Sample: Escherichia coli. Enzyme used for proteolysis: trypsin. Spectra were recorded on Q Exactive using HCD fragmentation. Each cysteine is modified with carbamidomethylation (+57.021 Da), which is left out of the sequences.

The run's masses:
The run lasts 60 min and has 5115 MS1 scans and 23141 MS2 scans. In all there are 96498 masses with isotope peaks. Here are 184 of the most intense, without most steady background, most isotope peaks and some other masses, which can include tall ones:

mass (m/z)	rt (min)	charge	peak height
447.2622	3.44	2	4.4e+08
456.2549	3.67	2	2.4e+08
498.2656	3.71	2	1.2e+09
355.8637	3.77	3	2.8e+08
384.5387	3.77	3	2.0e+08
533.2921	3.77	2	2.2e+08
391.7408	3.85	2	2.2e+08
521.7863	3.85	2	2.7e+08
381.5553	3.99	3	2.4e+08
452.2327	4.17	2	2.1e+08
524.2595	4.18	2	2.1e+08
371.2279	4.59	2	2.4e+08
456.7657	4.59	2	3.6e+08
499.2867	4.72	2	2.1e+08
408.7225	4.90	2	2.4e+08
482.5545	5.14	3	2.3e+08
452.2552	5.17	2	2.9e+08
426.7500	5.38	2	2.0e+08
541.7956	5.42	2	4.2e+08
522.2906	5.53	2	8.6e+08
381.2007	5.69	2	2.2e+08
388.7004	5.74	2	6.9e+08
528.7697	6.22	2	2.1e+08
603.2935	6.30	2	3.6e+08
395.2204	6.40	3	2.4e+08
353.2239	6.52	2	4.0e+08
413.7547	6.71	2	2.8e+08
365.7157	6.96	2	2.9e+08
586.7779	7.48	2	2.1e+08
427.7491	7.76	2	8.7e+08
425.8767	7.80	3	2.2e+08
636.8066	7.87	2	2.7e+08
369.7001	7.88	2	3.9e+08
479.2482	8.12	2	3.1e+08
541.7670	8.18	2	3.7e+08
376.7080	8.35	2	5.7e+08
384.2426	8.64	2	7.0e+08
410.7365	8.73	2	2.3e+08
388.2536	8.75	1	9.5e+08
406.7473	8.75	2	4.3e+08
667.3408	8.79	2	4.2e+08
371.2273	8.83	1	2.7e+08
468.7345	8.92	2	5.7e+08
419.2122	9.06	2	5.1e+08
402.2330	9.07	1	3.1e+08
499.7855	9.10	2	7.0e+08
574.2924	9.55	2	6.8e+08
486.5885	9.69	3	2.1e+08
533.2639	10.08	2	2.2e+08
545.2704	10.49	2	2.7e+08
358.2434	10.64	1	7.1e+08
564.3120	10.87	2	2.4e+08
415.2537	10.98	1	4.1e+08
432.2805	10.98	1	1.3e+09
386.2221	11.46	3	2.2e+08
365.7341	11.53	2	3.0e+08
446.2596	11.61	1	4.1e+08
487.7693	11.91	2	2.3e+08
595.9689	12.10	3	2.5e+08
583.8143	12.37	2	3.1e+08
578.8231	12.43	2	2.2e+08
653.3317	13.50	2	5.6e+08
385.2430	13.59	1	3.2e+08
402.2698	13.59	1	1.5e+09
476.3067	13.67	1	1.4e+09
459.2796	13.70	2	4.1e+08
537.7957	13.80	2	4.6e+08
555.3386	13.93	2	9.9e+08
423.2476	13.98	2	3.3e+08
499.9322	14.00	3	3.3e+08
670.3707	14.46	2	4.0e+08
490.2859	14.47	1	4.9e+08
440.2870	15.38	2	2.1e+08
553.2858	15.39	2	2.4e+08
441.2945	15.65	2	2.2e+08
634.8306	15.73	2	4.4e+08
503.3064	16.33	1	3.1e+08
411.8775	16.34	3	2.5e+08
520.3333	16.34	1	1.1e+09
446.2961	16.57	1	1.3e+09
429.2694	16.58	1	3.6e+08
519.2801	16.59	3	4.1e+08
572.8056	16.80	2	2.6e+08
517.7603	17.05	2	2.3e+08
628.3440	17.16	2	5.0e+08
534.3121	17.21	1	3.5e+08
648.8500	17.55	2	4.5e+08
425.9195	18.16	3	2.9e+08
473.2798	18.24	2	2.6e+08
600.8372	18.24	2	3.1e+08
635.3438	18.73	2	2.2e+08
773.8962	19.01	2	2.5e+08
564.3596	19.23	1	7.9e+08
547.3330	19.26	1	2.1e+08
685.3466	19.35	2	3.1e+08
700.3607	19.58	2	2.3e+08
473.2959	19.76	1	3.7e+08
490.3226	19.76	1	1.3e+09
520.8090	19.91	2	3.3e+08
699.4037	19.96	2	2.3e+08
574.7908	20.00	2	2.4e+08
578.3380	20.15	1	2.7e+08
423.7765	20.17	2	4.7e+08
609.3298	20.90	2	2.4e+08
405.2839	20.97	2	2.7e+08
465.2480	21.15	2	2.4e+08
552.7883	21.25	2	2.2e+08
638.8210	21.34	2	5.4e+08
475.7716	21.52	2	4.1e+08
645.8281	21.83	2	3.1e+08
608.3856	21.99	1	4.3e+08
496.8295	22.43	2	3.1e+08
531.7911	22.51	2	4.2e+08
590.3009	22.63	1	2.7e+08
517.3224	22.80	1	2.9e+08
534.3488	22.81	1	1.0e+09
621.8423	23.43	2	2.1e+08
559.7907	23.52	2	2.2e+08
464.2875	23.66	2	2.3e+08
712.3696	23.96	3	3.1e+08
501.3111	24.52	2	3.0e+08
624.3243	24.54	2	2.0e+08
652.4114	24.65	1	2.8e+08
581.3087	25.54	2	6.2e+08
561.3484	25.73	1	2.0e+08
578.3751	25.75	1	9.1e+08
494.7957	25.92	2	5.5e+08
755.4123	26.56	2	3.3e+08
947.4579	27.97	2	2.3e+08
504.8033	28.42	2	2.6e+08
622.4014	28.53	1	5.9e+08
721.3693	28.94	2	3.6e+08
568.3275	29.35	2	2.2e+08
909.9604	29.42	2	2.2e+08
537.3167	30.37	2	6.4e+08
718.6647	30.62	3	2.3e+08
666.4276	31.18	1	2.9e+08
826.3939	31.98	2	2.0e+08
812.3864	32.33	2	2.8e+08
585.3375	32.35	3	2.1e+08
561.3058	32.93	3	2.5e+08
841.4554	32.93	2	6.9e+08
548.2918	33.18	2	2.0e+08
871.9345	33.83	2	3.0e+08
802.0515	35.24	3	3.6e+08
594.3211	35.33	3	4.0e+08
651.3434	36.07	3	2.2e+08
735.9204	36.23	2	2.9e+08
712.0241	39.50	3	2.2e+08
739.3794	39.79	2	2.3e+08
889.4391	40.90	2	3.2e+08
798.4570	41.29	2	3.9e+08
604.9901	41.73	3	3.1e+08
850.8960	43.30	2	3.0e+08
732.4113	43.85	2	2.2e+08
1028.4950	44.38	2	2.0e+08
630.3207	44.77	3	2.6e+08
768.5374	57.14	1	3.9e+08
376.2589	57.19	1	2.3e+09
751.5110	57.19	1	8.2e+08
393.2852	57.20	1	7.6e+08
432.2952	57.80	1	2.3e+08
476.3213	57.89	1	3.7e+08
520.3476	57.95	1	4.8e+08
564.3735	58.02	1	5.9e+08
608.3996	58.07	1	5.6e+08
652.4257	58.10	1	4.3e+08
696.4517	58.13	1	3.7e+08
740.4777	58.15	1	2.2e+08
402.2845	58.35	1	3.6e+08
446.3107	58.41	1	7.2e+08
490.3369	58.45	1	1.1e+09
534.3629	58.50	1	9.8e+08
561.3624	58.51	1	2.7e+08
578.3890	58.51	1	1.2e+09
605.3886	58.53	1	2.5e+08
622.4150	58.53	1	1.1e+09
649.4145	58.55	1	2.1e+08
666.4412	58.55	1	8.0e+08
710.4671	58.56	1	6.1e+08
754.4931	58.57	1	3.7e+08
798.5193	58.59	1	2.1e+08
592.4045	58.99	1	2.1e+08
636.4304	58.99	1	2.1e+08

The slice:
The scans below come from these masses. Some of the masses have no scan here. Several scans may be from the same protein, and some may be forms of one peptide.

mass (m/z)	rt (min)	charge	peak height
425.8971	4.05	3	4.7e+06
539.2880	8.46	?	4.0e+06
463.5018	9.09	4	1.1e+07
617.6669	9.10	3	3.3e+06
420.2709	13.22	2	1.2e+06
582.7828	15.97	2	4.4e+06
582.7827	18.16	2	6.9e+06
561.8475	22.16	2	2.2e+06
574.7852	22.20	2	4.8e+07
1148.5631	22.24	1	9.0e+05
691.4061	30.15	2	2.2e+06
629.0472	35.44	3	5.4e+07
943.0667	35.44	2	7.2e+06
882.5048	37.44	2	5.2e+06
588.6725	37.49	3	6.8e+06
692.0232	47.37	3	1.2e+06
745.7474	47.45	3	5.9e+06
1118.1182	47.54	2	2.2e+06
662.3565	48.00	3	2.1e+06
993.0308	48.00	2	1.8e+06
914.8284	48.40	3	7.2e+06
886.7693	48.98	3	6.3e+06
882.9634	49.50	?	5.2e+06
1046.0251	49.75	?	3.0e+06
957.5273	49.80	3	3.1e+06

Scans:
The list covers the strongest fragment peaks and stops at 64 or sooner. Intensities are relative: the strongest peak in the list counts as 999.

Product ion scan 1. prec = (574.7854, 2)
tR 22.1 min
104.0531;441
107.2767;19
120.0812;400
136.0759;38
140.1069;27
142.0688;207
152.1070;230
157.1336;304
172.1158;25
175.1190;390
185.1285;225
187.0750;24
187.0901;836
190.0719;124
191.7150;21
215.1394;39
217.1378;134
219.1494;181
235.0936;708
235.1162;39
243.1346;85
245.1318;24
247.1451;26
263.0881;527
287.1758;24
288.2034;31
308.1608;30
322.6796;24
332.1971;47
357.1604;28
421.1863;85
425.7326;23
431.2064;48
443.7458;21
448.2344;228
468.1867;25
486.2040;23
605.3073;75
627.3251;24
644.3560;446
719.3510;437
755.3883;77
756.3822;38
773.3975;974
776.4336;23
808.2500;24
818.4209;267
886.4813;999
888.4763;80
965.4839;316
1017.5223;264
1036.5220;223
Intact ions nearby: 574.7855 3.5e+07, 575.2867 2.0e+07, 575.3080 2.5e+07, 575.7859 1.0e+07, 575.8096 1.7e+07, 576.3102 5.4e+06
Hits:
1. MMIEK[Crotonyl]CIR 99%
Protein: Pyruvate kinase I (pykF, P0AD62)
Ions assigned:
imm. M	104.0531
y1+	175.1190
int(IE-CO)	215.1394
int(MI-CO)	217.1378
a2+	235.0936
int(IE)	243.1346
int(MI)	245.1318
b2+	263.0881
y2+	288.2034
y4++	322.6796
int(K[Crotonyl]C)	357.1604
y3-NH3+	431.2064
y6++	443.7458
y3+	448.2344
int(EK[Crotonyl]C)	486.2040
y4-NH3+	627.3251
y4+	644.3560
y5-H2O+	755.3883
y5+	773.3975
y6+	886.4813
y7+	1017.5223

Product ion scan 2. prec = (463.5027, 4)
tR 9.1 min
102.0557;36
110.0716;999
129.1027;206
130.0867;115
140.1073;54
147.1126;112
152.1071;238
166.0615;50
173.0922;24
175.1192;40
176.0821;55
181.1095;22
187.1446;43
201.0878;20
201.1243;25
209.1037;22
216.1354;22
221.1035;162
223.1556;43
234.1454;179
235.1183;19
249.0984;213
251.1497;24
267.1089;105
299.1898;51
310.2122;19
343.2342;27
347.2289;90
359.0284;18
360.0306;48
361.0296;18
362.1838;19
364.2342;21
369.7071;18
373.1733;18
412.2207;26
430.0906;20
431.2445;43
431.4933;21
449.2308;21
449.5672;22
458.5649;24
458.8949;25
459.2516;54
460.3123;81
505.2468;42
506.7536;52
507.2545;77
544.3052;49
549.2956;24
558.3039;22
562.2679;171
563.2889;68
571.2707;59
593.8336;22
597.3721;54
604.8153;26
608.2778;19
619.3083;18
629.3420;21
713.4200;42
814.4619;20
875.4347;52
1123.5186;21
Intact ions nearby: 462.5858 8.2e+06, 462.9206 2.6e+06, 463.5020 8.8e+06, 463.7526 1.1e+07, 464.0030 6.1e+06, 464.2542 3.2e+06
Hits:
1. EHLK[Crotonyl]AHGGENIHIISK 90%
Protein: Pyruvate kinase I (pykF, P0AD62)
Ions assigned:
a1+	102.0557
imm. H	110.0716
y1-H2O+	129.1027
y1-NH3+	130.0867
y1+	147.1126
int(AH-CO)	181.1095
int(IS)	201.1243
int(AH)	209.1037
y2-H2O+	216.1354
int(HL-CO)	223.1556
y2+	234.1454
b2-H2O+	249.0984
int(HL)	251.1497
b2+	267.1089
y5++	299.1898
int(LK[Crotonyl])	310.2122
y3+	347.2289
b3-H2O+	362.1838
int(IHI)	364.2342
y15++++	431.2445
y15++++ isotope	431.4933
y4+	460.3123
b9-H2O++	505.2468
b4-H2O+	558.3039
b10-H2O++	562.2679
b10++	571.2707
y5+	597.3721
b5-H2O+	629.3420
b10-H2O+	1123.5186

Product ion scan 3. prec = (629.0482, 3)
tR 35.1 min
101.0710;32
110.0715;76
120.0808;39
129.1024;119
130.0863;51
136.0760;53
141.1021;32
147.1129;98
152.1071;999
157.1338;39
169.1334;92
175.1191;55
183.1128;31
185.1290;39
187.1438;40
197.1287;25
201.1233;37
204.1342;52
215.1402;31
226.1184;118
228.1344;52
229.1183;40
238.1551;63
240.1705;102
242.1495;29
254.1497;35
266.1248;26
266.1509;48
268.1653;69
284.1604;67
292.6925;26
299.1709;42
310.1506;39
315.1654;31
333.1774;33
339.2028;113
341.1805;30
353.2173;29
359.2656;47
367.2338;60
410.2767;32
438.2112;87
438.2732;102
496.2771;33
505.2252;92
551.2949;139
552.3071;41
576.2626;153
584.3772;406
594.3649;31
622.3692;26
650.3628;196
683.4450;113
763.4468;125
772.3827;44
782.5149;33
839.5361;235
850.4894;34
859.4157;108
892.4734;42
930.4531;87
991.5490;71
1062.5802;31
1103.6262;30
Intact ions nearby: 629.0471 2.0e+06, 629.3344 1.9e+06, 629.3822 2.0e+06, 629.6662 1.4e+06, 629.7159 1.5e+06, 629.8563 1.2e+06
Hits:
1. TAHQLVLSK[Crotonyl]GVVPQLVK 99%
Protein: Pyruvate kinase I (pykF, P0AD62)
Ions assigned:
imm. Q	101.0710
imm. H	110.0715
y1-H2O+	129.1024
y1-NH3+	130.0863
y1+	147.1129
y5++	292.6925
b3+	310.1506
int(PQL)	339.2028
int(SK[Crotonyl]G)	341.1805
int(K[Crotonyl]GV)	353.2173
y3+	359.2656
b4+	438.2112
int(VPQL)	438.2732
b5+	551.2949
y5+	584.3772
a6+	622.3692
b6+	650.3628
y6+	683.4450
b7+	763.4468
y7+	782.5149
y8+	839.5361
b10+	1103.6262

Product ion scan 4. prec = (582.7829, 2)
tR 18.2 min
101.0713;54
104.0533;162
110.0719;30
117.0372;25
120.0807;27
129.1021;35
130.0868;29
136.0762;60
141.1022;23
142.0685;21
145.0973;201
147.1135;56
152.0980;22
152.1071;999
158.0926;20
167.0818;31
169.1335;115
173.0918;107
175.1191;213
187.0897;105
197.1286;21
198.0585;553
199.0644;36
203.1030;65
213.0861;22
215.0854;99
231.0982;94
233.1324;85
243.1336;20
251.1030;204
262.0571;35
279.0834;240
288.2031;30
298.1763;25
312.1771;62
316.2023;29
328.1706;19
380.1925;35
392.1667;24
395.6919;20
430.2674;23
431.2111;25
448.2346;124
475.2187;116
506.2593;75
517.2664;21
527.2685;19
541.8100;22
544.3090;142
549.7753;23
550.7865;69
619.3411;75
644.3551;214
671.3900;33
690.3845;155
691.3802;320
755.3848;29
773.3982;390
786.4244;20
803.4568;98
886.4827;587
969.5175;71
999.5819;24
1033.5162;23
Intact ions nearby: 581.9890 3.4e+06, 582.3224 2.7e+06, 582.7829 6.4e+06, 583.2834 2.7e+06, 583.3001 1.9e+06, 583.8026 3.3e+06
Relative to scan 1, this peptide measures about 16.00 Da heavier. The peaks in common include scan 1's y1+, y2+, y3+, y4+, y5+ and y6+. Moved by the same mass: that scan's b2+ to 279.0834, y7+ to 1033.5162.
Hits:
1. MM[Oxidation]IEK[Crotonyl]CIR 95%
Protein: Pyruvate kinase I (pykF, P0AD62)
Ions assigned:
imm. M	104.0533
y1-NH3+	158.0926
y1+	175.1191
b2-CH4SO+	215.0854
b2+	279.0834
y2+	288.2031
b3-CH4SO+	328.1706
b3+	392.1667
y3-NH3+	431.2111
y3+	448.2346
y7++	517.2664
precursor-CH4SO++	550.7865
y4+	644.3551
y5-H2O+	755.3848
y5+	773.3982
y6+	886.4827
y7-CH4SO+	969.5175
y7+	1033.5162

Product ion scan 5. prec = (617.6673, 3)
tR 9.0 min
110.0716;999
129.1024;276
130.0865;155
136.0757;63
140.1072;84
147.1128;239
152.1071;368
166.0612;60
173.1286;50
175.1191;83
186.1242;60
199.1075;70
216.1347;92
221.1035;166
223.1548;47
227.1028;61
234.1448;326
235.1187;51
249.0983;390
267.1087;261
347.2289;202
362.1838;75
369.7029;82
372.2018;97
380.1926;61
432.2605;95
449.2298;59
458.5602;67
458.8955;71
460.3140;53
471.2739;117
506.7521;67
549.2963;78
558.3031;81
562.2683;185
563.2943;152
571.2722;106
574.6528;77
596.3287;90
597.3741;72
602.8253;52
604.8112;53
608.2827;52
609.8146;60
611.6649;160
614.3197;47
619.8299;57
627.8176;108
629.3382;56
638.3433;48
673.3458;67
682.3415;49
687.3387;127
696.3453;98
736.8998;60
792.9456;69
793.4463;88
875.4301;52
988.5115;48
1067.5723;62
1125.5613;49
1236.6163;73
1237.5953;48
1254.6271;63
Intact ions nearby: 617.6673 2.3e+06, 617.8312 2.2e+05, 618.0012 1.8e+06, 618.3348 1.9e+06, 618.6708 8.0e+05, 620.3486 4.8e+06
Same neutral mass as scan 2, in a different charge state and at about the same time. The peaks in common include that scan's b2+, b10++, y1+, y2+, y3+, y4+ and y5+.
Hits:
1. EHLK[Crotonyl]AHGGENIHIISK 99%
Protein: Pyruvate kinase I (pykF, P0AD62)
Ions assigned:
imm. H	110.0716
y1-H2O+	129.1024
y1-NH3+	130.0865
y1+	147.1128
y2-H2O+	216.1347
y2+	234.1448
b2-H2O+	249.0983
b2+	267.1087
y3+	347.2289
b3-H2O+	362.1838
b3+	380.1926
y4+	460.3140
b4-H2O+	558.3031
b10-H2O++	562.2683
b10++	571.2722
y15+++	574.6528
y5+	597.3741
y11++	602.8253
precursor-H2O+++	611.6649
b11++	627.8176
b5-H2O+	629.3382
y12++	638.3433
b12-H2O++	687.3387
b12++	696.3453
y14++	792.9456
y14++ isotope	793.4463
b11-H2O+	1236.6163
b11-NH3+	1237.5953
b11+	1254.6271

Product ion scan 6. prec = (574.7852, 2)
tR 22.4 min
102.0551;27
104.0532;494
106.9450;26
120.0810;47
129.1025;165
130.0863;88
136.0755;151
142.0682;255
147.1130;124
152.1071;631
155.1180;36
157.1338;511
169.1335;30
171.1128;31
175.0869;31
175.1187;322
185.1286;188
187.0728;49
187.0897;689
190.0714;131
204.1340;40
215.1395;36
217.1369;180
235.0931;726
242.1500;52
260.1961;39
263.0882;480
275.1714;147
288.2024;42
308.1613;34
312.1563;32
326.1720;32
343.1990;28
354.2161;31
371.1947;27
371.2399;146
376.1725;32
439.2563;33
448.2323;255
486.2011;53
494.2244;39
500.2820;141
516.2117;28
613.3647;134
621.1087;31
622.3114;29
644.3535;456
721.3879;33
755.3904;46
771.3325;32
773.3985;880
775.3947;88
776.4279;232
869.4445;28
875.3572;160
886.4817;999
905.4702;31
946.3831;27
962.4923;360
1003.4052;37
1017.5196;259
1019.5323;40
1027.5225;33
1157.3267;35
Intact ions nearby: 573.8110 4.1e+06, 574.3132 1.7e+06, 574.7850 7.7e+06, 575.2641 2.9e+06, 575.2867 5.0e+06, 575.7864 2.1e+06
Same precursor as scan 1 and at about the same time. Shared peaks include scan 1's b2+, y1+, y2+, y3+, y4+, y5+, y6+ and y7+.
Hits:
1. MMIEK[Crotonyl]CIR 99%
Protein: Pyruvate kinase I (pykF, P0AD62)
Ions assigned:
imm. E	102.0551
imm. M	104.0532
y1+	175.1187
a2+	235.0931
b2+	263.0882
y2+	288.2024
int(EK[Crotonyl]-H2O)	308.1613
int(EK[Crotonyl])	326.1720
b3+	376.1725
int(IEK[Crotonyl])	439.2563
y3+	448.2323
int(EK[Crotonyl]C)	486.2011
y4+	644.3535
y5-H2O+	755.3904
y5+	773.3985
y6+	886.4817
y7+	1017.5196

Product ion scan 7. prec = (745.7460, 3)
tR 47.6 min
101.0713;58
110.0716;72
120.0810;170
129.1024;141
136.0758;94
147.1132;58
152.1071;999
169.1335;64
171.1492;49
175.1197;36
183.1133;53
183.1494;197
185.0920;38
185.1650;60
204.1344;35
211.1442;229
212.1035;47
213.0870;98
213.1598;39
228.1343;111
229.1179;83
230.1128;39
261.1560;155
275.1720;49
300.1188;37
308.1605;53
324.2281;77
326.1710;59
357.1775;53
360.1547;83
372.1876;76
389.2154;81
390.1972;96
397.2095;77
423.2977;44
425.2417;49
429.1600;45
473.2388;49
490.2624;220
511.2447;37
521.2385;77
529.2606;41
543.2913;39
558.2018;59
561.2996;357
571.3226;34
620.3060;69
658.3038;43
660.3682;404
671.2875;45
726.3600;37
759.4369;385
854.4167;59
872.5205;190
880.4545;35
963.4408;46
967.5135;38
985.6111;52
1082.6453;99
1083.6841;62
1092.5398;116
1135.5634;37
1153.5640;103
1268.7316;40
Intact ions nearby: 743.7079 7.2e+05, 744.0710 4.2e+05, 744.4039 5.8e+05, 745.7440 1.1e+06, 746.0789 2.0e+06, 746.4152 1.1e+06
Hits:
1. GAVETAEK[Crotonyl]LDAPLIVVATQGGK 99%
Protein: Pyruvate kinase I (pykF, P0AD62)
Ions assigned:
a2+	101.0713
y1-H2O+	129.1024
y1+	147.1132
int(PL-CO)	183.1494
int(IV-CO)	185.1650
y2+	204.1344
int(PL)	211.1442
int(TQ-H2O)	212.1035
int(IV)	213.1598
b3+	228.1343
int(VE)	229.1179
int(TQ)	230.1128
y3+	261.1560
int(EK[Crotonyl]-H2O)	308.1605
int(PLI)	324.2281
int(EK[Crotonyl])	326.1710
b4+	357.1775
y4-NH3+	372.1876
y4+	389.2154
int(AEK[Crotonyl])	397.2095
int(PLIV)	423.2977
int(K[Crotonyl]LD)	425.2417
y5-NH3+	473.2388
y5+	490.2624
b6+	529.2606
y6-H2O+	543.2913
y6+	561.2996
b7+	658.3038
y7+	660.3682
y8+	759.4369
b8+	854.4167
y9+	872.5205
b9+	967.5135
y10+	985.6111
b11-H2O+	1135.5634
b11+	1153.5640
y13+	1268.7316

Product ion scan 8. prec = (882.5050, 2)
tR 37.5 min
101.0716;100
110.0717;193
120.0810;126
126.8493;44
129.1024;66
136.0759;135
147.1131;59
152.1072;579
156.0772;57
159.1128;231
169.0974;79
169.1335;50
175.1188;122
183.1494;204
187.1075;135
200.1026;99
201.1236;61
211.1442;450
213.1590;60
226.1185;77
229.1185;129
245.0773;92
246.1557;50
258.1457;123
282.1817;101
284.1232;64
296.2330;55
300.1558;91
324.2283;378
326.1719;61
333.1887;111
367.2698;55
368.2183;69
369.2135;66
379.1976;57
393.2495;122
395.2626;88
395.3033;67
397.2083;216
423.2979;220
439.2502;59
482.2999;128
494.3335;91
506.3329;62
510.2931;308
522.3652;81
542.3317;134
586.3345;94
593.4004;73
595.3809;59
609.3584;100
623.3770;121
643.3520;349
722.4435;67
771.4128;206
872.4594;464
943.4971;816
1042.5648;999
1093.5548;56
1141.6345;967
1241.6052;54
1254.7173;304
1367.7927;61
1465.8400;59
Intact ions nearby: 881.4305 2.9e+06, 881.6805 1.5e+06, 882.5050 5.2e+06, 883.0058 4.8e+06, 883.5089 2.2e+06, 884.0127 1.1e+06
Hits:
1. LDAPLIVVATQGGK[Crotonyl]SAR 99%
Protein: Pyruvate kinase I (pykF, P0AD62)
Ions assigned:
imm. Q	101.0716
int(AP)	169.0974
y1+	175.1188
int(PL-CO)	183.1494
a2+	201.1236
int(PL)	211.1442
int(IV)	213.1590
b2+	229.1185
y2+	246.1557
int(APL)	282.1817
int(DAP)	284.1232
b3+	300.1558
int(PLI)	324.2283
y3+	333.1887
a4+	369.2135
b4-H2O+	379.1976
int(APLI)	395.2626
b4+	397.2083
int(PLIV)	423.2979
a5+	482.2999
b5+	510.2931
int(PLIVV)	522.3652
y5+	586.3345
int(PLIVVA)	593.4004
a6+	595.3809
b6+	623.3770
y6+	643.3520
b7+	722.4435
y7+	771.4128
y8+	872.4594
y9+	943.4971
y10+	1042.5648
y11+	1141.6345
y12+	1254.7173
y13+	1367.7927

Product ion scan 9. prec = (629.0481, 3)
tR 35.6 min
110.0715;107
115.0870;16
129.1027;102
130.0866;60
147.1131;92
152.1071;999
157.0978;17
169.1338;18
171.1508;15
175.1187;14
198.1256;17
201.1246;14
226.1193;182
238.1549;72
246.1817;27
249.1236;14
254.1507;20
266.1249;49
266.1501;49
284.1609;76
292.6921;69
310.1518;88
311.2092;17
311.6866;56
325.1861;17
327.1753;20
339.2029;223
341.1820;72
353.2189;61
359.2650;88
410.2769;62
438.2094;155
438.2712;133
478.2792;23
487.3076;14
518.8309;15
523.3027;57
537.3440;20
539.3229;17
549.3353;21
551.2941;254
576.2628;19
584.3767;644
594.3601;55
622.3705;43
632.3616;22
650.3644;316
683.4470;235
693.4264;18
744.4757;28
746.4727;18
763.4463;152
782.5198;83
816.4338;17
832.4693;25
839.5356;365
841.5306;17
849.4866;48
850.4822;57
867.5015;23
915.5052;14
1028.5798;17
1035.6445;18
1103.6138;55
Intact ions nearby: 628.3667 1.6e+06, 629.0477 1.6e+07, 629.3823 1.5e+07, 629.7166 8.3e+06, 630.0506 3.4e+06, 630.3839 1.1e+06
Same precursor as scan 3. The peaks in common include scan 3's b10+, y1+, y3+, y5+, y5++, y6+, y7+ and y8+.
Hits:
1. TAHQLVLSK[Crotonyl]GVVPQLVK 99%
Protein: Pyruvate kinase I (pykF, P0AD62)
Ions assigned:
imm. H	110.0715
y1-H2O+	129.1027
y1-NH3+	130.0866
y1+	147.1131
int(GV)	157.0978
int(PQ-CO)	198.1256
int(LS)	201.1246
int(PQ)	226.1193
y2+	246.1817
int(K[Crotonyl]G)	254.1507
int(HQ)	266.1249
int(SK[Crotonyl]-H2O)	266.1501
int(SK[Crotonyl])	284.1609
y5++	292.6921
b3+	310.1518
int(VPQ)	325.1861
int(PQL)	339.2029
int(SK[Crotonyl]G)	341.1820
int(K[Crotonyl]GV)	353.2189
y3+	359.2650
b4+	438.2094
int(VPQL)	438.2712
int(HQLV)	478.2792
a5+	523.3027
b5+	551.2941
y5+	584.3767
a6+	622.3705
b6+	650.3644
y6+	683.4470
b7+	763.4463
y7+	782.5198
b8-H2O+	832.4693
y8+	839.5356
b8+	850.4822
b9-H2O+	1028.5798
b10+	1103.6138

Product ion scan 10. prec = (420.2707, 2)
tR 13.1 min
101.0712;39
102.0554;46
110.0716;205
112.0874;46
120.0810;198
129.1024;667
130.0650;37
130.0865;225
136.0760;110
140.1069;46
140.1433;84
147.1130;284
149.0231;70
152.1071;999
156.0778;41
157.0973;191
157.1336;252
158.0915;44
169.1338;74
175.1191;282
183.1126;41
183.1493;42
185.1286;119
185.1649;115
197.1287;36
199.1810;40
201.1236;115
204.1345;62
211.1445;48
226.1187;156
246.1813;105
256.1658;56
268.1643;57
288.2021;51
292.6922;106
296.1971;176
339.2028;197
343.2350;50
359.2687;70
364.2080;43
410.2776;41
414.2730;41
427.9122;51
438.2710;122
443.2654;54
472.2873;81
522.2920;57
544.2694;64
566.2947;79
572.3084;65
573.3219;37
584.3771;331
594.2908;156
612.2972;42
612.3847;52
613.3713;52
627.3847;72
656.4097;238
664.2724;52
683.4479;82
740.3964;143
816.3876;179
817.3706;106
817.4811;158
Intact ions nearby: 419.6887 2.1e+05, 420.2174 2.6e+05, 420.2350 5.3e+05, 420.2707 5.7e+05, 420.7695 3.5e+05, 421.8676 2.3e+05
Relative to scan 9, this peptide measures about 1045.60 Da lighter. The peaks in common include scan 9's y1+, y2+, y3+, y5+, y5++ and y6+.
Hits:
1. GVVPQLVK 75%
Protein: Pyruvate kinase I (pykF, P0AD62), if the peptide is right
Ions assigned:
imm. Q	101.0712
a2+	129.1024
y1-NH3+	130.0865
y1+	147.1130
b2+	157.0973
y2+	246.1813
b3+	256.1658
y5++	292.6922
int(VVP)	296.1971
int(PQL)	339.2028
y3+	359.2687
int(VPQL)	438.2710
y5+	584.3771
y6+	683.4479

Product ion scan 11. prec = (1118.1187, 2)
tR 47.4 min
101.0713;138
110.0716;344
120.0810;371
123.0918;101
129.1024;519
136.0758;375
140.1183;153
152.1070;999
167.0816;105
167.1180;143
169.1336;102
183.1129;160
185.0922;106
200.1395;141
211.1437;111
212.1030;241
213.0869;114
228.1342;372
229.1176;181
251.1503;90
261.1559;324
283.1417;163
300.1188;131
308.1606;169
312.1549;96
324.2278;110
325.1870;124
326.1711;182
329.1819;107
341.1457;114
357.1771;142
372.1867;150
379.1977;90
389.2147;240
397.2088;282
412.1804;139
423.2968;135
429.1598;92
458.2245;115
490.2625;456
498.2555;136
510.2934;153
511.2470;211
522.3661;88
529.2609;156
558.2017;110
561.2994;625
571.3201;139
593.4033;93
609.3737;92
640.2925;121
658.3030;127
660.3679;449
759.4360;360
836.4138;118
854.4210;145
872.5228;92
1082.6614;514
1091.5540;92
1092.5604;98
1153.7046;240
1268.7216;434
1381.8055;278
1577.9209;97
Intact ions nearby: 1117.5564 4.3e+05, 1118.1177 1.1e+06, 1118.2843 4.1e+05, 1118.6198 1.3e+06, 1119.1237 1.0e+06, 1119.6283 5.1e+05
The same neutral mass as scan 7, in a different charge state and at about the same time. Recurring here: scan 7's y3+, y4+, y5+, y6+, y7+, y8+, y9+ and y13+.
Hits:
1. GAVETAEK[Crotonyl]LDAPLIVVATQGGK 99%
Protein: Pyruvate kinase I (pykF, P0AD62)
Ions assigned:
a2+	101.0713
y1-H2O+	129.1024
a3+	200.1395
int(PL)	211.1437
b3+	228.1342
int(VE)	229.1176
y3+	261.1559
int(EK[Crotonyl]-H2O)	308.1606
int(PLI)	324.2278
int(EK[Crotonyl])	326.1711
a4+	329.1819
b4+	357.1771
y4-NH3+	372.1867
int(AEK[Crotonyl]-H2O)	379.1977
y4+	389.2147
int(AEK[Crotonyl])	397.2088
int(PLIV)	423.2968
b5+	458.2245
y5+	490.2625
int(TAEK[Crotonyl])	498.2555
int(AEK[Crotonyl]L)	510.2934
b6-H2O+	511.2470
int(PLIVV)	522.3661
b6+	529.2609
y6+	561.2994
int(PLIVVA)	593.4033
b7-H2O+	640.2925
b7+	658.3030
y7+	660.3679
y8+	759.4360
b8-H2O+	836.4138
b8+	854.4210
y9+	872.5228
y11+	1082.6614
y12+	1153.7046
y13+	1268.7216
y14+	1381.8055
y15+	1577.9209

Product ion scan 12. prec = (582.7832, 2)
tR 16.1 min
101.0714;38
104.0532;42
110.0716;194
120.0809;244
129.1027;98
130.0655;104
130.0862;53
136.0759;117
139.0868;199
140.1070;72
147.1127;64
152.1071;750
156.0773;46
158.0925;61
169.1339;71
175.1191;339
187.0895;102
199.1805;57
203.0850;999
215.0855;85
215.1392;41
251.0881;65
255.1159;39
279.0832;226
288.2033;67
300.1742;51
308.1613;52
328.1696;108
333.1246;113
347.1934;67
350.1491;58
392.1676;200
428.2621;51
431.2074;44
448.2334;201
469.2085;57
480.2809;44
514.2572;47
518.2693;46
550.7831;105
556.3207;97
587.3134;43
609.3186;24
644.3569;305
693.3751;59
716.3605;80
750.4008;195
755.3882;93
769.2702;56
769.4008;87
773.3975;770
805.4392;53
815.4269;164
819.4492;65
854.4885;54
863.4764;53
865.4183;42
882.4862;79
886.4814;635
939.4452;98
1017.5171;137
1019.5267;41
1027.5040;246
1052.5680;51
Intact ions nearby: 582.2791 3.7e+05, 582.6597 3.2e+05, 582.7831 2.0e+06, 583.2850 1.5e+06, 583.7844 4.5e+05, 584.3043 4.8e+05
The same precursor as scan 4, but 2 min earlier. A modification may sit on another residue here, which would move the fragments between the two sites. The peaks in common include that scan's b2+, b3+, y1+, y2+, y3+, y4+, y5+ and y6+.
Hits:
1. M[Oxidation]MIEK[Crotonyl]CIR 95%
2. MM[Oxidation]IEK[Crotonyl]CIR 5%
Protein: Pyruvate kinase I (pykF, P0AD62)
Ions assigned under the best match:
imm. M	104.0532
y1-NH3+	158.0925
y1+	175.1191
b2-CH4SO+	215.0855
a2+	251.0881
b2+	279.0832
y2+	288.2033
b3-CH4SO+	328.1696
b3+	392.1676
y3-NH3+	431.2074
y3+	448.2334
precursor-CH4SO++	550.7831
y4+	644.3569
y5-H2O+	755.3882
y5+	773.3975
y6+	886.4814
y7+	1017.5171

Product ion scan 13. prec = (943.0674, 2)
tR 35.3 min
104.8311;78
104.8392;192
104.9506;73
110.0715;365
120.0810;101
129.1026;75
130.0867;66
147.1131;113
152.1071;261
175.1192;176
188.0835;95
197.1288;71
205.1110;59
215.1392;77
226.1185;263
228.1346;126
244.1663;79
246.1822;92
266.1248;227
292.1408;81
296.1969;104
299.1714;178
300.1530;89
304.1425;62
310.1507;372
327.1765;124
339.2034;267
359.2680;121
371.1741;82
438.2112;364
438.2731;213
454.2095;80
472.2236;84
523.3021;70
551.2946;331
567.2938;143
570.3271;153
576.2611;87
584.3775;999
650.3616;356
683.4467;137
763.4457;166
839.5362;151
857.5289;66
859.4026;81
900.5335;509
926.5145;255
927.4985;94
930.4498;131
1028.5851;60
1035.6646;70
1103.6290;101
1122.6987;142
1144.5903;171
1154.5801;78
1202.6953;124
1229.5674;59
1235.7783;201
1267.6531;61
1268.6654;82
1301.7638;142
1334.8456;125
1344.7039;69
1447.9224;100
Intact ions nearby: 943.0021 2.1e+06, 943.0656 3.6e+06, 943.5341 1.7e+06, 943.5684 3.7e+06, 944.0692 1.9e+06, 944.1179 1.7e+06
The same neutral mass as scan 9, in a different charge state and at about the same time. Recurring here: that scan's b7+, b10+, y1+, y2+, y3+, y5+, y6+ and y8+.
Hits:
1. TAHQLVLSK[Crotonyl]GVVPQLVK 99%
Protein: Pyruvate kinase I (pykF, P0AD62)
Ions assigned:
imm. H	110.0715
y1-H2O+	129.1026
y1-NH3+	130.0867
y1+	147.1131
int(VP)	197.1288
int(PQ)	226.1185
y2+	246.1822
int(HQ)	266.1248
b3-H2O+	292.1408
int(VVP)	296.1969
b3+	310.1507
int(PQL)	339.2034
y3+	359.2680
b4+	438.2112
int(VPQL)	438.2731
a5+	523.3021
b5+	551.2946
y5+	584.3775
b6+	650.3616
y6+	683.4467
b7+	763.4457
y8+	839.5362
b9-H2O+	1028.5851
y9+	1035.6646
b10+	1103.6290
y10+	1122.6987
b11+	1202.6953
y11+	1235.7783
b12+	1301.7638
y12+	1334.8456
y13+	1447.9224

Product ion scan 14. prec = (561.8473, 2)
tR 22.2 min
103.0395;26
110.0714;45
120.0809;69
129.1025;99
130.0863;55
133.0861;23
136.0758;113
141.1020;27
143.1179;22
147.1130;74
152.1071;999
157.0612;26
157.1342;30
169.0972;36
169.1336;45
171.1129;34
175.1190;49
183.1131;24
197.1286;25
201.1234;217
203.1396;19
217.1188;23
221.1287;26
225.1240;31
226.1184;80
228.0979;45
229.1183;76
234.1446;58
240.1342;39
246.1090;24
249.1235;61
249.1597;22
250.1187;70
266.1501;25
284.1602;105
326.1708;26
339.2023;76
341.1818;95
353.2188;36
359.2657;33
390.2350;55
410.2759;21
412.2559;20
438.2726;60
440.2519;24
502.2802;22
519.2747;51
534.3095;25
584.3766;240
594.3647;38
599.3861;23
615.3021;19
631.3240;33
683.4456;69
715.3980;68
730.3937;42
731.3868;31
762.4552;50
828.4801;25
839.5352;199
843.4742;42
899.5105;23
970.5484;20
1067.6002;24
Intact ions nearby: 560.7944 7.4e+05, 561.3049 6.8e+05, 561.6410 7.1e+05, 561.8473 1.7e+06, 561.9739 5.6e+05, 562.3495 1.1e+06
Against scan 13, the neutral mass is about 762.44 Da lighter. Recurring here: scan 13's y1+, y3+, y5+, y6+ and y8+. Moved by the same mass: that scan's b10+ to 341.1818 (b3+ here), b11+ to 440.2519 (b4+ here).
Hits:
1. SK[Crotonyl]GVVPQLVK 90%
Protein: Pyruvate kinase I (pykF, P0AD62)
Ions assigned:
y1-H2O+	129.1025
y1-NH3+	130.0863
y1+	147.1130
b2-H2O+	266.1501
b2+	284.1602
int(PQL)	339.2023
b3+	341.1818
int(K[Crotonyl]GV)	353.2188
y3+	359.2657
a4+	412.2559
int(VPQL)	438.2726
b4+	440.2519
y5+	584.3766
y6+	683.4456
y8+	839.5352

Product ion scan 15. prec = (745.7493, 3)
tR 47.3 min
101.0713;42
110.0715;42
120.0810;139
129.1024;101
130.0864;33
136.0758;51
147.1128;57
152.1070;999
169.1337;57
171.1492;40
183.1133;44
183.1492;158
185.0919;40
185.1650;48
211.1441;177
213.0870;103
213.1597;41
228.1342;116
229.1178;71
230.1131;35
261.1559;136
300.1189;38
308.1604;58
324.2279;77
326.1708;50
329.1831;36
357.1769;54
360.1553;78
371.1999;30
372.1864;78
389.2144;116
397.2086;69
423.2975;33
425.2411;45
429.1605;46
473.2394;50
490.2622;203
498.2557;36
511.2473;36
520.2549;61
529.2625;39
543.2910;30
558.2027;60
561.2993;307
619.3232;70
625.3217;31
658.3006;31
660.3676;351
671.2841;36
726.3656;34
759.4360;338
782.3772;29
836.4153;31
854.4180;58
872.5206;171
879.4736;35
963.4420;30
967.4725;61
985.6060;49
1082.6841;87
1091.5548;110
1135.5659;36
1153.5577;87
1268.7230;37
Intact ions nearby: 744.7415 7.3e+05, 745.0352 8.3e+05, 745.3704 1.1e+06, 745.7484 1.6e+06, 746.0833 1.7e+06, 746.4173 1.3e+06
The same neutral mass as scan 11, at another charge and at about the same time. The peaks in common include that scan's y3+, y4+, y5+, y6+, y7+, y8+, y9+ and y13+.
Hits:
1. GAVETAEK[Crotonyl]LDAPLIVVATQGGK 99%
Protein: Pyruvate kinase I (pykF, P0AD62)
Ions assigned:
a2+	101.0713
y1-H2O+	129.1024
y1-NH3+	130.0864
y1+	147.1128
int(PL-CO)	183.1492
int(IV-CO)	185.1650
int(PL)	211.1441
int(IV)	213.1597
b3+	228.1342
int(VE)	229.1178
int(TQ)	230.1131
y3+	261.1559
int(EK[Crotonyl]-H2O)	308.1604
int(PLI)	324.2279
int(EK[Crotonyl])	326.1708
a4+	329.1831
b4+	357.1769
y4-NH3+	372.1864
y4+	389.2144
int(AEK[Crotonyl])	397.2086
int(PLIV)	423.2975
int(K[Crotonyl]LD)	425.2411
y5-NH3+	473.2394
y5+	490.2622
int(TAEK[Crotonyl])	498.2557
b6-H2O+	511.2473
b6+	529.2625
y6-H2O+	543.2910
y6+	561.2993
b7+	658.3006
y7+	660.3676
y8+	759.4360
b8-H2O+	836.4153
b8+	854.4180
y9+	872.5206
y10+	985.6060
b11-H2O+	1135.5659
y13+	1268.7230

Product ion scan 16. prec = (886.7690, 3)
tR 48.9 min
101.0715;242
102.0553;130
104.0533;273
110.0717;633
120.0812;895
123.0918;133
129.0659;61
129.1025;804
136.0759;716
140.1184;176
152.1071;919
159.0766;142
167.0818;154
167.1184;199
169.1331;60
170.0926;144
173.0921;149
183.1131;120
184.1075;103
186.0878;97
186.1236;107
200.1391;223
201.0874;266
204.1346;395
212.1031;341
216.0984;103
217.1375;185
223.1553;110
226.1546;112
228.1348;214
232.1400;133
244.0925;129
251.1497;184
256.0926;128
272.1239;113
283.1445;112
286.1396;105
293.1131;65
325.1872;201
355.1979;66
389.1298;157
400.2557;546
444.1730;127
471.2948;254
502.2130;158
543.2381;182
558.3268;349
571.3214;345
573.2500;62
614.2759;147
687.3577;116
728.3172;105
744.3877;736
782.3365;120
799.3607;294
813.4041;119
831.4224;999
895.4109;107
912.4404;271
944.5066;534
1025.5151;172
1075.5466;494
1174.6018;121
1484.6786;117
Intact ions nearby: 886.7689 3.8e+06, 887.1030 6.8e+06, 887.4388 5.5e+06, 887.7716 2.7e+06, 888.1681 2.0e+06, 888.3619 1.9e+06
Hits:
1. AEAGDVANAILDGTDAVMLSGESAK[Crotonyl]GK 99%
Protein: Pyruvate kinase I (pykF, P0AD62)
Ions assigned:
int(AG-CO)	101.0715
imm. E	102.0553
imm. M	104.0533
int(AG)	129.0659
y1-H2O+	129.1025
int(GT)	159.0766
a2+	173.0921
int(AN)	186.0878
y2-H2O+	186.1236
b2+	201.0874
y2+	204.1346
int(AGD)	244.0925
b3+	272.1239
int(DVA)	286.1396
int(AK[Crotonyl]G)	325.1872
int(SAK[Crotonyl])	355.1979
int(DGTD)	389.1298
y3+	400.2557
b5+	444.1730
y4+	471.2948
b6+	543.2381
y5+	558.3268
b7+	614.2759
y6+	687.3577
b8+	728.3172
y7+	744.3877
b9-NH3+	782.3365
b9+	799.3607
y8-H2O+	813.4041
y8+	831.4224
b10-NH3+	895.4109
b10+	912.4404
y9+	944.5066
b11+	1025.5151
y10+	1075.5466
y11+	1174.6018
b16+	1484.6786

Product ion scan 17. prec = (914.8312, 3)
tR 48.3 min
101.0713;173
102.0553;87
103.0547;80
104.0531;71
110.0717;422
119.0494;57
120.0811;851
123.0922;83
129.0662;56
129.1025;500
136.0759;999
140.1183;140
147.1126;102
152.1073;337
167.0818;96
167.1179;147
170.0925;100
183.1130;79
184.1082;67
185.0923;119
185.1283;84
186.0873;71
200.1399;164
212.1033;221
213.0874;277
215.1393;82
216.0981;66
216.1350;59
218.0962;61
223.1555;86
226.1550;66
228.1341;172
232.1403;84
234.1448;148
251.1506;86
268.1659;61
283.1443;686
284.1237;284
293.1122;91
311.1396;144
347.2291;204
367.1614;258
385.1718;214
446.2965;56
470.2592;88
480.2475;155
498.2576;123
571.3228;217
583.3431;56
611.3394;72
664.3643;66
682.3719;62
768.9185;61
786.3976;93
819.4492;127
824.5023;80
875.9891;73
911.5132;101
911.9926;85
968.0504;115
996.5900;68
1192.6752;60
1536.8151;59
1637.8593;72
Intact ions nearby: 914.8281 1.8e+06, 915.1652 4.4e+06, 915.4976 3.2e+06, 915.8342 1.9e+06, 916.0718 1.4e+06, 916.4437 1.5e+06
Hits:
1. YFPDATILALTTNEK[Crotonyl]TAHQLVLSK 99%
Protein: Pyruvate kinase I (pykF, P0AD62)
Ions assigned:
imm. Q	101.0713
imm. E	102.0553
imm. H	110.0717
imm. F	120.0811
y1-H2O+	129.1025
imm. Y	136.0759
y1+	147.1126
int(PD-CO)	185.0923
int(LA)	185.1283
int(PD)	213.0874
y4-NH3++	215.1393
int(TN)	216.0981
y2-H2O+	216.1350
y2+	234.1448
a2+	283.1443
int(PDA)	284.1237
b2+	311.1396
y3+	347.2291
int(PDAT)	385.1718
y4+	446.2965
int(EK[Crotonyl]TA)	498.2576
int(PDATIL)	611.3394
y13++	768.9185
y14++	819.4492
y7+	824.5023
y15++	875.9891
y16++	911.5132
y17++	968.0504
y9+	996.5900
y13+	1536.8151

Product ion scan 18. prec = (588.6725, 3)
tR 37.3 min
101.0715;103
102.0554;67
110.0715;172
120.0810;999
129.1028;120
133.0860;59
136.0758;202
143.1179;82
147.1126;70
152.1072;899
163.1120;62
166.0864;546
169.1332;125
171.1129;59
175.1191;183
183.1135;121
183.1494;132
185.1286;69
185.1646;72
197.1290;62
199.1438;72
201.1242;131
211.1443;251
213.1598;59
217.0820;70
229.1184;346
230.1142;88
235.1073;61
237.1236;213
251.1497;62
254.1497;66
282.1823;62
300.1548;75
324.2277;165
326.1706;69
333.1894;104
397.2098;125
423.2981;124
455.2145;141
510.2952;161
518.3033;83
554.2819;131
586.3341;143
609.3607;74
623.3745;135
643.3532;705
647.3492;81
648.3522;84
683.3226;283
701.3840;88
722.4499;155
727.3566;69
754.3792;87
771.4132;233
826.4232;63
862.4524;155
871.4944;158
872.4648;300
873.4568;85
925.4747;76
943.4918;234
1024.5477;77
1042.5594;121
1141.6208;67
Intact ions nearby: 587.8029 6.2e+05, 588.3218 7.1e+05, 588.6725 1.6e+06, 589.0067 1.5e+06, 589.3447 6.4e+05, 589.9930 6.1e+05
Same neutral mass as scan 8, in a different charge state and at about the same time. The peaks in common include scan 8's y3+, y5+, y6+, y7+, y8+, y9+, y10+ and y11+.
Hits:
1. LDAPLIVVATQGGK[Crotonyl]SAR 99%
Protein: Pyruvate kinase I (pykF, P0AD62)
Ions assigned:
imm. Q	101.0715
y1+	175.1191
a2+	201.1242
b2+	229.1184
int(APL)	282.1823
b3+	300.1548
int(PLI)	324.2277
y3+	333.1894
b4+	397.2098
int(PLIV)	423.2981
b5+	510.2952
y5+	586.3341
b6+	623.3745
y6+	643.3532
b7+	722.4499
y7-NH3+	754.3792
y7+	771.4132
y8+	872.4648
y9-H2O+	925.4747
y9+	943.4918
y10-H2O+	1024.5477
y10+	1042.5594
y11+	1141.6208

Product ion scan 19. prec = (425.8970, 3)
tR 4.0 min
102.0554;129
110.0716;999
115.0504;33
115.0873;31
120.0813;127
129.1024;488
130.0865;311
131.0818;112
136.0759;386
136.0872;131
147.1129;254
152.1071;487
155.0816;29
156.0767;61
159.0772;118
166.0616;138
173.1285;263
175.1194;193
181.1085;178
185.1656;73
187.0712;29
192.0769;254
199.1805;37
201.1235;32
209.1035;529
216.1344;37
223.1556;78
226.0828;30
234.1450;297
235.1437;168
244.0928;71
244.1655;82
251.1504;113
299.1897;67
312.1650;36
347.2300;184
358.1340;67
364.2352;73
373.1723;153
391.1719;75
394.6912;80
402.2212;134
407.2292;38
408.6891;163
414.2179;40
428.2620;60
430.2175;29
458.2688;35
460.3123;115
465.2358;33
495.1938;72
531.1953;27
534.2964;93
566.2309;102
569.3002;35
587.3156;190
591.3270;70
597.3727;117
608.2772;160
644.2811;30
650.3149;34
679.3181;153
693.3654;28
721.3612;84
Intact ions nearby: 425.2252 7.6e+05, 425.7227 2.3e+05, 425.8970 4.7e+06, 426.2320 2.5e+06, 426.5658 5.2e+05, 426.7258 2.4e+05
Relative to scan 5, this peptide measures about 575.31 Da lighter. The peaks in common include scan 5's y1+, y2+, y3+, y4+ and y5+. Shifted by that mass, divided by the ion's charge: that scan's b11+ to 679.3181 (b7+ here), b12++ to 408.6891 (b8++ here).
Hits:
1. AHGGENIHIISK 99%
Protein: Pyruvate kinase I (pykF, P0AD62)
Ions assigned:
imm. E	102.0554
imm. H	110.0716
int(GG)	115.0504
y1-H2O+	129.1024
y1-NH3+	130.0865
y1+	147.1129
int(GE-CO)	159.0772
int(IS-CO)	173.1285
a2+	181.1085
int(GE)	187.0712
int(IS)	201.1235
b2+	209.1035
y2-H2O+	216.1344
int(IH-CO)	223.1556
int(EN-H2O)	226.0828
y2+	234.1450
int(EN)	244.0928
int(IH)	251.1504
y5++	299.1897
y3+	347.2300
int(GGEN)	358.1340
int(IHI)	364.2352
y11+++	402.2212
b8++	408.6891
y4+	460.3123
b9++	465.2358
y10++	534.2964
b6+	566.2309
y5+	597.3727
b7+	679.3181

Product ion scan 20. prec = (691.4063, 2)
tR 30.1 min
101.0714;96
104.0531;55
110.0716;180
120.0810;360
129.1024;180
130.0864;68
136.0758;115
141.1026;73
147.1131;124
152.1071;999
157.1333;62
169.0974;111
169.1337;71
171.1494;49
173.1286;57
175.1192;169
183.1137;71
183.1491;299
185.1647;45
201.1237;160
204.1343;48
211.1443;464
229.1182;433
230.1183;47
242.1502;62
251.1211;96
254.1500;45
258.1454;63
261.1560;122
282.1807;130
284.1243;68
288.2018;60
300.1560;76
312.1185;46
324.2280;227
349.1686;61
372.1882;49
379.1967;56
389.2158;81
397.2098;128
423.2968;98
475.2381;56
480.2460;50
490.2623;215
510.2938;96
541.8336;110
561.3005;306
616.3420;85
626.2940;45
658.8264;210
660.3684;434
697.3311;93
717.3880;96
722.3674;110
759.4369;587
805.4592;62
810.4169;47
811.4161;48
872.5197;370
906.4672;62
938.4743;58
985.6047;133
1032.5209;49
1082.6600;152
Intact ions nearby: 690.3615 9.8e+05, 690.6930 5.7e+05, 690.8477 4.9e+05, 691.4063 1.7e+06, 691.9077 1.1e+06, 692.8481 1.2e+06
Relative to scan 8, the neutral mass is about 382.20 Da lighter. The peaks in common include scan 8's b2+, b3+, b4+ and b5+. Shifted by that mass: that scan's y5+ to 204.1343 (y2+ here), y6+ to 261.1560 (y3+ here), y7+ to 389.2158 (y4+ here), y8+ to 490.2623 (y5+ here), y9+ to 561.3005 (y6+ here).
Hits:
1. LDAPLIVVATQGGK 99%
Protein: Pyruvate kinase I (pykF, P0AD62)
Ions assigned:
imm. Q	101.0714
y1-H2O+	129.1024
y1-NH3+	130.0864
int(AP-CO)	141.1026
y1+	147.1131
int(AP)	169.0974
int(PL-CO)	183.1491
a2+	201.1237
y2+	204.1343
int(PL)	211.1443
b2+	229.1182
y3+	261.1560
int(APL)	282.1807
int(DAP)	284.1243
b3+	300.1560
int(PLI)	324.2280
y4-NH3+	372.1882
b4-H2O+	379.1967
y4+	389.2158
b4+	397.2098
int(PLIV)	423.2968
y5+	490.2623
b5+	510.2938
y11++	541.8336
y6+	561.3005
y7+	660.3684
y8+	759.4369
y9+	872.5197
y10+	985.6047
y11+	1082.6600

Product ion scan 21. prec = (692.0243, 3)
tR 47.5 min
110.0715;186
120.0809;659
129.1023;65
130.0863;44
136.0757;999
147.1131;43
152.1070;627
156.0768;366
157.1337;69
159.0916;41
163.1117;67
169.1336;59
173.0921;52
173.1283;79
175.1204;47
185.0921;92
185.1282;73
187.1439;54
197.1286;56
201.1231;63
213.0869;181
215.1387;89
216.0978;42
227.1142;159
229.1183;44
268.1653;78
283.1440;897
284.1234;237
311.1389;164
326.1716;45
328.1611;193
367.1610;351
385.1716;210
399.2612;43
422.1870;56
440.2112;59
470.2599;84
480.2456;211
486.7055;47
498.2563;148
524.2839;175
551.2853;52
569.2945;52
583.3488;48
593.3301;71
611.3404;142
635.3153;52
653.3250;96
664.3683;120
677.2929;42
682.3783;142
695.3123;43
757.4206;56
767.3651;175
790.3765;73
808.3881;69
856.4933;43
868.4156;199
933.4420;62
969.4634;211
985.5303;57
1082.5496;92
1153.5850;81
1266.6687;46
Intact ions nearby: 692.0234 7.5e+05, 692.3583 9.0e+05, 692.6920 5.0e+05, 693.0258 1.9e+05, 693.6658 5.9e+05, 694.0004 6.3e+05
Relative to scan 17, the neutral mass is about 668.42 Da lighter. Recurring here: that scan's b2+. Shifted by that mass: scan 17's y7+ to 156.0768 (y1+ here), y9+ to 328.1611 (y3+ here).
Hits:
1. YFPDATILALTTNEK[Crotonyl]TAH 90%
Protein: Pyruvate kinase I (pykF, P0AD62)
Ions assigned:
imm. H	110.0715
imm. F	120.0809
imm. Y	136.0757
y1+	156.0768
int(LA-CO)	157.1337
int(AT)	173.0921
int(PD-CO)	185.0921
int(LA)	185.1282
int(TI-CO)	187.1439
int(TI-H2O)	197.1286
int(PD)	213.0869
int(TI)	215.1387
int(TN)	216.0978
y2+	227.1142
a2+	283.1440
int(PDA)	284.1234
b2+	311.1389
int(EK[Crotonyl])	326.1716
y3+	328.1611
int(PDAT)	385.1716
int(ATIL)	399.2612
int(NEK[Crotonyl])	440.2112
int(EK[Crotonyl]TA)	498.2563
y4+	524.2839
int(PDATIL)	611.3404
y5-H2O+	635.3153
y5+	653.3250
b6-H2O+	677.2929
y6+	767.3651
b7-H2O+	790.3765
b7+	808.3881
y7+	868.4156
y8+	969.4634
y9+	1082.5496
y10+	1153.5850
y11+	1266.6687

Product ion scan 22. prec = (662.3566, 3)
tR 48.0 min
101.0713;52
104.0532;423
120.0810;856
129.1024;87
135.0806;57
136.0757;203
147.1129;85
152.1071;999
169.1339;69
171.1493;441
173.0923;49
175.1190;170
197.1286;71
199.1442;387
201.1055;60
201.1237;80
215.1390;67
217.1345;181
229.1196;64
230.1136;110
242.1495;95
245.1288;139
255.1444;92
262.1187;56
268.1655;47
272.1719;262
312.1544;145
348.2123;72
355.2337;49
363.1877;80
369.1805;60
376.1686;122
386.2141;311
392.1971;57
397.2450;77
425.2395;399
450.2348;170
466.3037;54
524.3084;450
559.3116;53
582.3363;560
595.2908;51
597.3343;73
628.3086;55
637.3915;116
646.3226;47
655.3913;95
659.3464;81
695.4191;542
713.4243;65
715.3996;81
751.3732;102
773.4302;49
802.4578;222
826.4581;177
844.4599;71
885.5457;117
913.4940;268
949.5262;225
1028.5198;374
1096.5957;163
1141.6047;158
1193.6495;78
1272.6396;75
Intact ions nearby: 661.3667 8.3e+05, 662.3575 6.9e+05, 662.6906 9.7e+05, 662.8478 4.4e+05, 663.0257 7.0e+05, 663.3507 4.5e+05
Hits:
1. VVITATQMLDSMIK[Crotonyl]NPR 90%
Protein: Pyruvate kinase I (pykF, P0AD62)
Ions assigned:
imm. Q	101.0713
imm. M	104.0532
a2+	171.1493
int(TA)	173.0923
y1+	175.1190
int(IT-H2O)	197.1286
b2+	199.1442
int(LD-CO)	201.1237
int(IT)	215.1390
int(LD)	229.1196
int(TQ)	230.1136
y2-NH3+	255.1444
y2+	272.1719
y5++	348.2123
y3+	386.2141
b5-H2O+	466.3037
y4+	582.3363
y10-NH3++	628.3086
y5+	695.4191
b7+	713.4243
y12++	751.3732
y6+	826.4581
b8+	844.4599
y7+	913.4940
y8+	1028.5198
y9+	1141.6047
y10+	1272.6396

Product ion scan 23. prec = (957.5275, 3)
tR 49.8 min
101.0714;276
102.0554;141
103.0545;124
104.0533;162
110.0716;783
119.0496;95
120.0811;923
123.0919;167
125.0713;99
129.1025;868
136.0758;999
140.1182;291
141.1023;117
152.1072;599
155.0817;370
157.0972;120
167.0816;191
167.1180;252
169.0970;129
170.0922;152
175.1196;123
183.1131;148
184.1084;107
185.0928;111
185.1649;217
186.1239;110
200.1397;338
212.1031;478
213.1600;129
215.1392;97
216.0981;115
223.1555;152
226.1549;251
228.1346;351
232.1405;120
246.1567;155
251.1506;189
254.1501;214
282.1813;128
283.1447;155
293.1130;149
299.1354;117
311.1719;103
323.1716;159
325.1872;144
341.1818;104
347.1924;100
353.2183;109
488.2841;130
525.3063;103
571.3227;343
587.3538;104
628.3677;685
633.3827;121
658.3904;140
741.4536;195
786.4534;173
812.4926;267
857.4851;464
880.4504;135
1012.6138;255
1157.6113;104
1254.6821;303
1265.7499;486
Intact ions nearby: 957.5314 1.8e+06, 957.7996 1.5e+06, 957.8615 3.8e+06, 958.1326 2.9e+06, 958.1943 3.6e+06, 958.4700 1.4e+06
Hits:
1. VLNNGDLGENK[Crotonyl]GVNLPGVSIALPALAEK 90%
Protein: Pyruvate kinase I (pykF, P0AD62)
Ions assigned:
imm. E	102.0554
y1-H2O+	129.1025
a2+	185.1649
b2+	213.1600
y3+	347.1924
y6+	628.3677
y13++	633.3827
y7+	741.4536
y8+	812.4926
b17++	880.4504
y10+	1012.6138
y13+	1265.7499

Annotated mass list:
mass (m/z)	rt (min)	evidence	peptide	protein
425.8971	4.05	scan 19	AHGGENIHIISK	pykF
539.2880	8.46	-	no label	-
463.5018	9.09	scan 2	EHLK[Crotonyl]AHGGENIHIISK	pykF
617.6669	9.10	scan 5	EHLK[Crotonyl]AHGGENIHIISK	pykF
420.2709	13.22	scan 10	GVVPQLVK (uncertain)	pykF, if the peptide is right
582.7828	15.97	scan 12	M[Oxidation]MIEK[Crotonyl]CIR (site uncertain)	pykF
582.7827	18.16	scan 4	MM[Oxidation]IEK[Crotonyl]CIR	pykF
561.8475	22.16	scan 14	SK[Crotonyl]GVVPQLVK	pykF
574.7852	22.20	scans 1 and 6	MMIEK[Crotonyl]CIR	pykF
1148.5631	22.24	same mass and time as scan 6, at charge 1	MMIEK[Crotonyl]CIR	pykF
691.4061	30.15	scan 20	LDAPLIVVATQGGK	pykF
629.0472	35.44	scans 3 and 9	TAHQLVLSK[Crotonyl]GVVPQLVK	pykF
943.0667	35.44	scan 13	TAHQLVLSK[Crotonyl]GVVPQLVK	pykF
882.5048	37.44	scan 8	LDAPLIVVATQGGK[Crotonyl]SAR	pykF
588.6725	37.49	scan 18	LDAPLIVVATQGGK[Crotonyl]SAR	pykF
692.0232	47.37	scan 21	YFPDATILALTTNEK[Crotonyl]TAH	pykF
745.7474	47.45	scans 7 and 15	GAVETAEK[Crotonyl]LDAPLIVVATQGGK	pykF
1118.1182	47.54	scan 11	GAVETAEK[Crotonyl]LDAPLIVVATQGGK	pykF
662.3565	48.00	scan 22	VVITATQMLDSMIK[Crotonyl]NPR	pykF
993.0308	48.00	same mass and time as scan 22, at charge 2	VVITATQMLDSMIK[Crotonyl]NPR	pykF
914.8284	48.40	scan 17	YFPDATILALTTNEK[Crotonyl]TAHQLVLSK	pykF
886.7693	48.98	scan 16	AEAGDVANAILDGTDAVMLSGESAK[Crotonyl]GK	pykF
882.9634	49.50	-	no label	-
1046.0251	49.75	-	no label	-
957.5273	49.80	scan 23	VLNNGDLGENK[Crotonyl]GVNLPGVSIALPALAEK	pykF

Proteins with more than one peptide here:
- Scans 1, 2, 3, 4, 5, 6, 7, 8, 9, 11, 12, 13, 14, 15, 16, 17, 18, 19, 20, 21, 22 and 23: 13 peptides of Pyruvate kinase I (pykF, P0AD62). These scans cover residues 146-173, 205-220, 262-269, 273-289, 293-319, 361-385 and 390-421 of its 470 residues. Scan 10 may belong here too.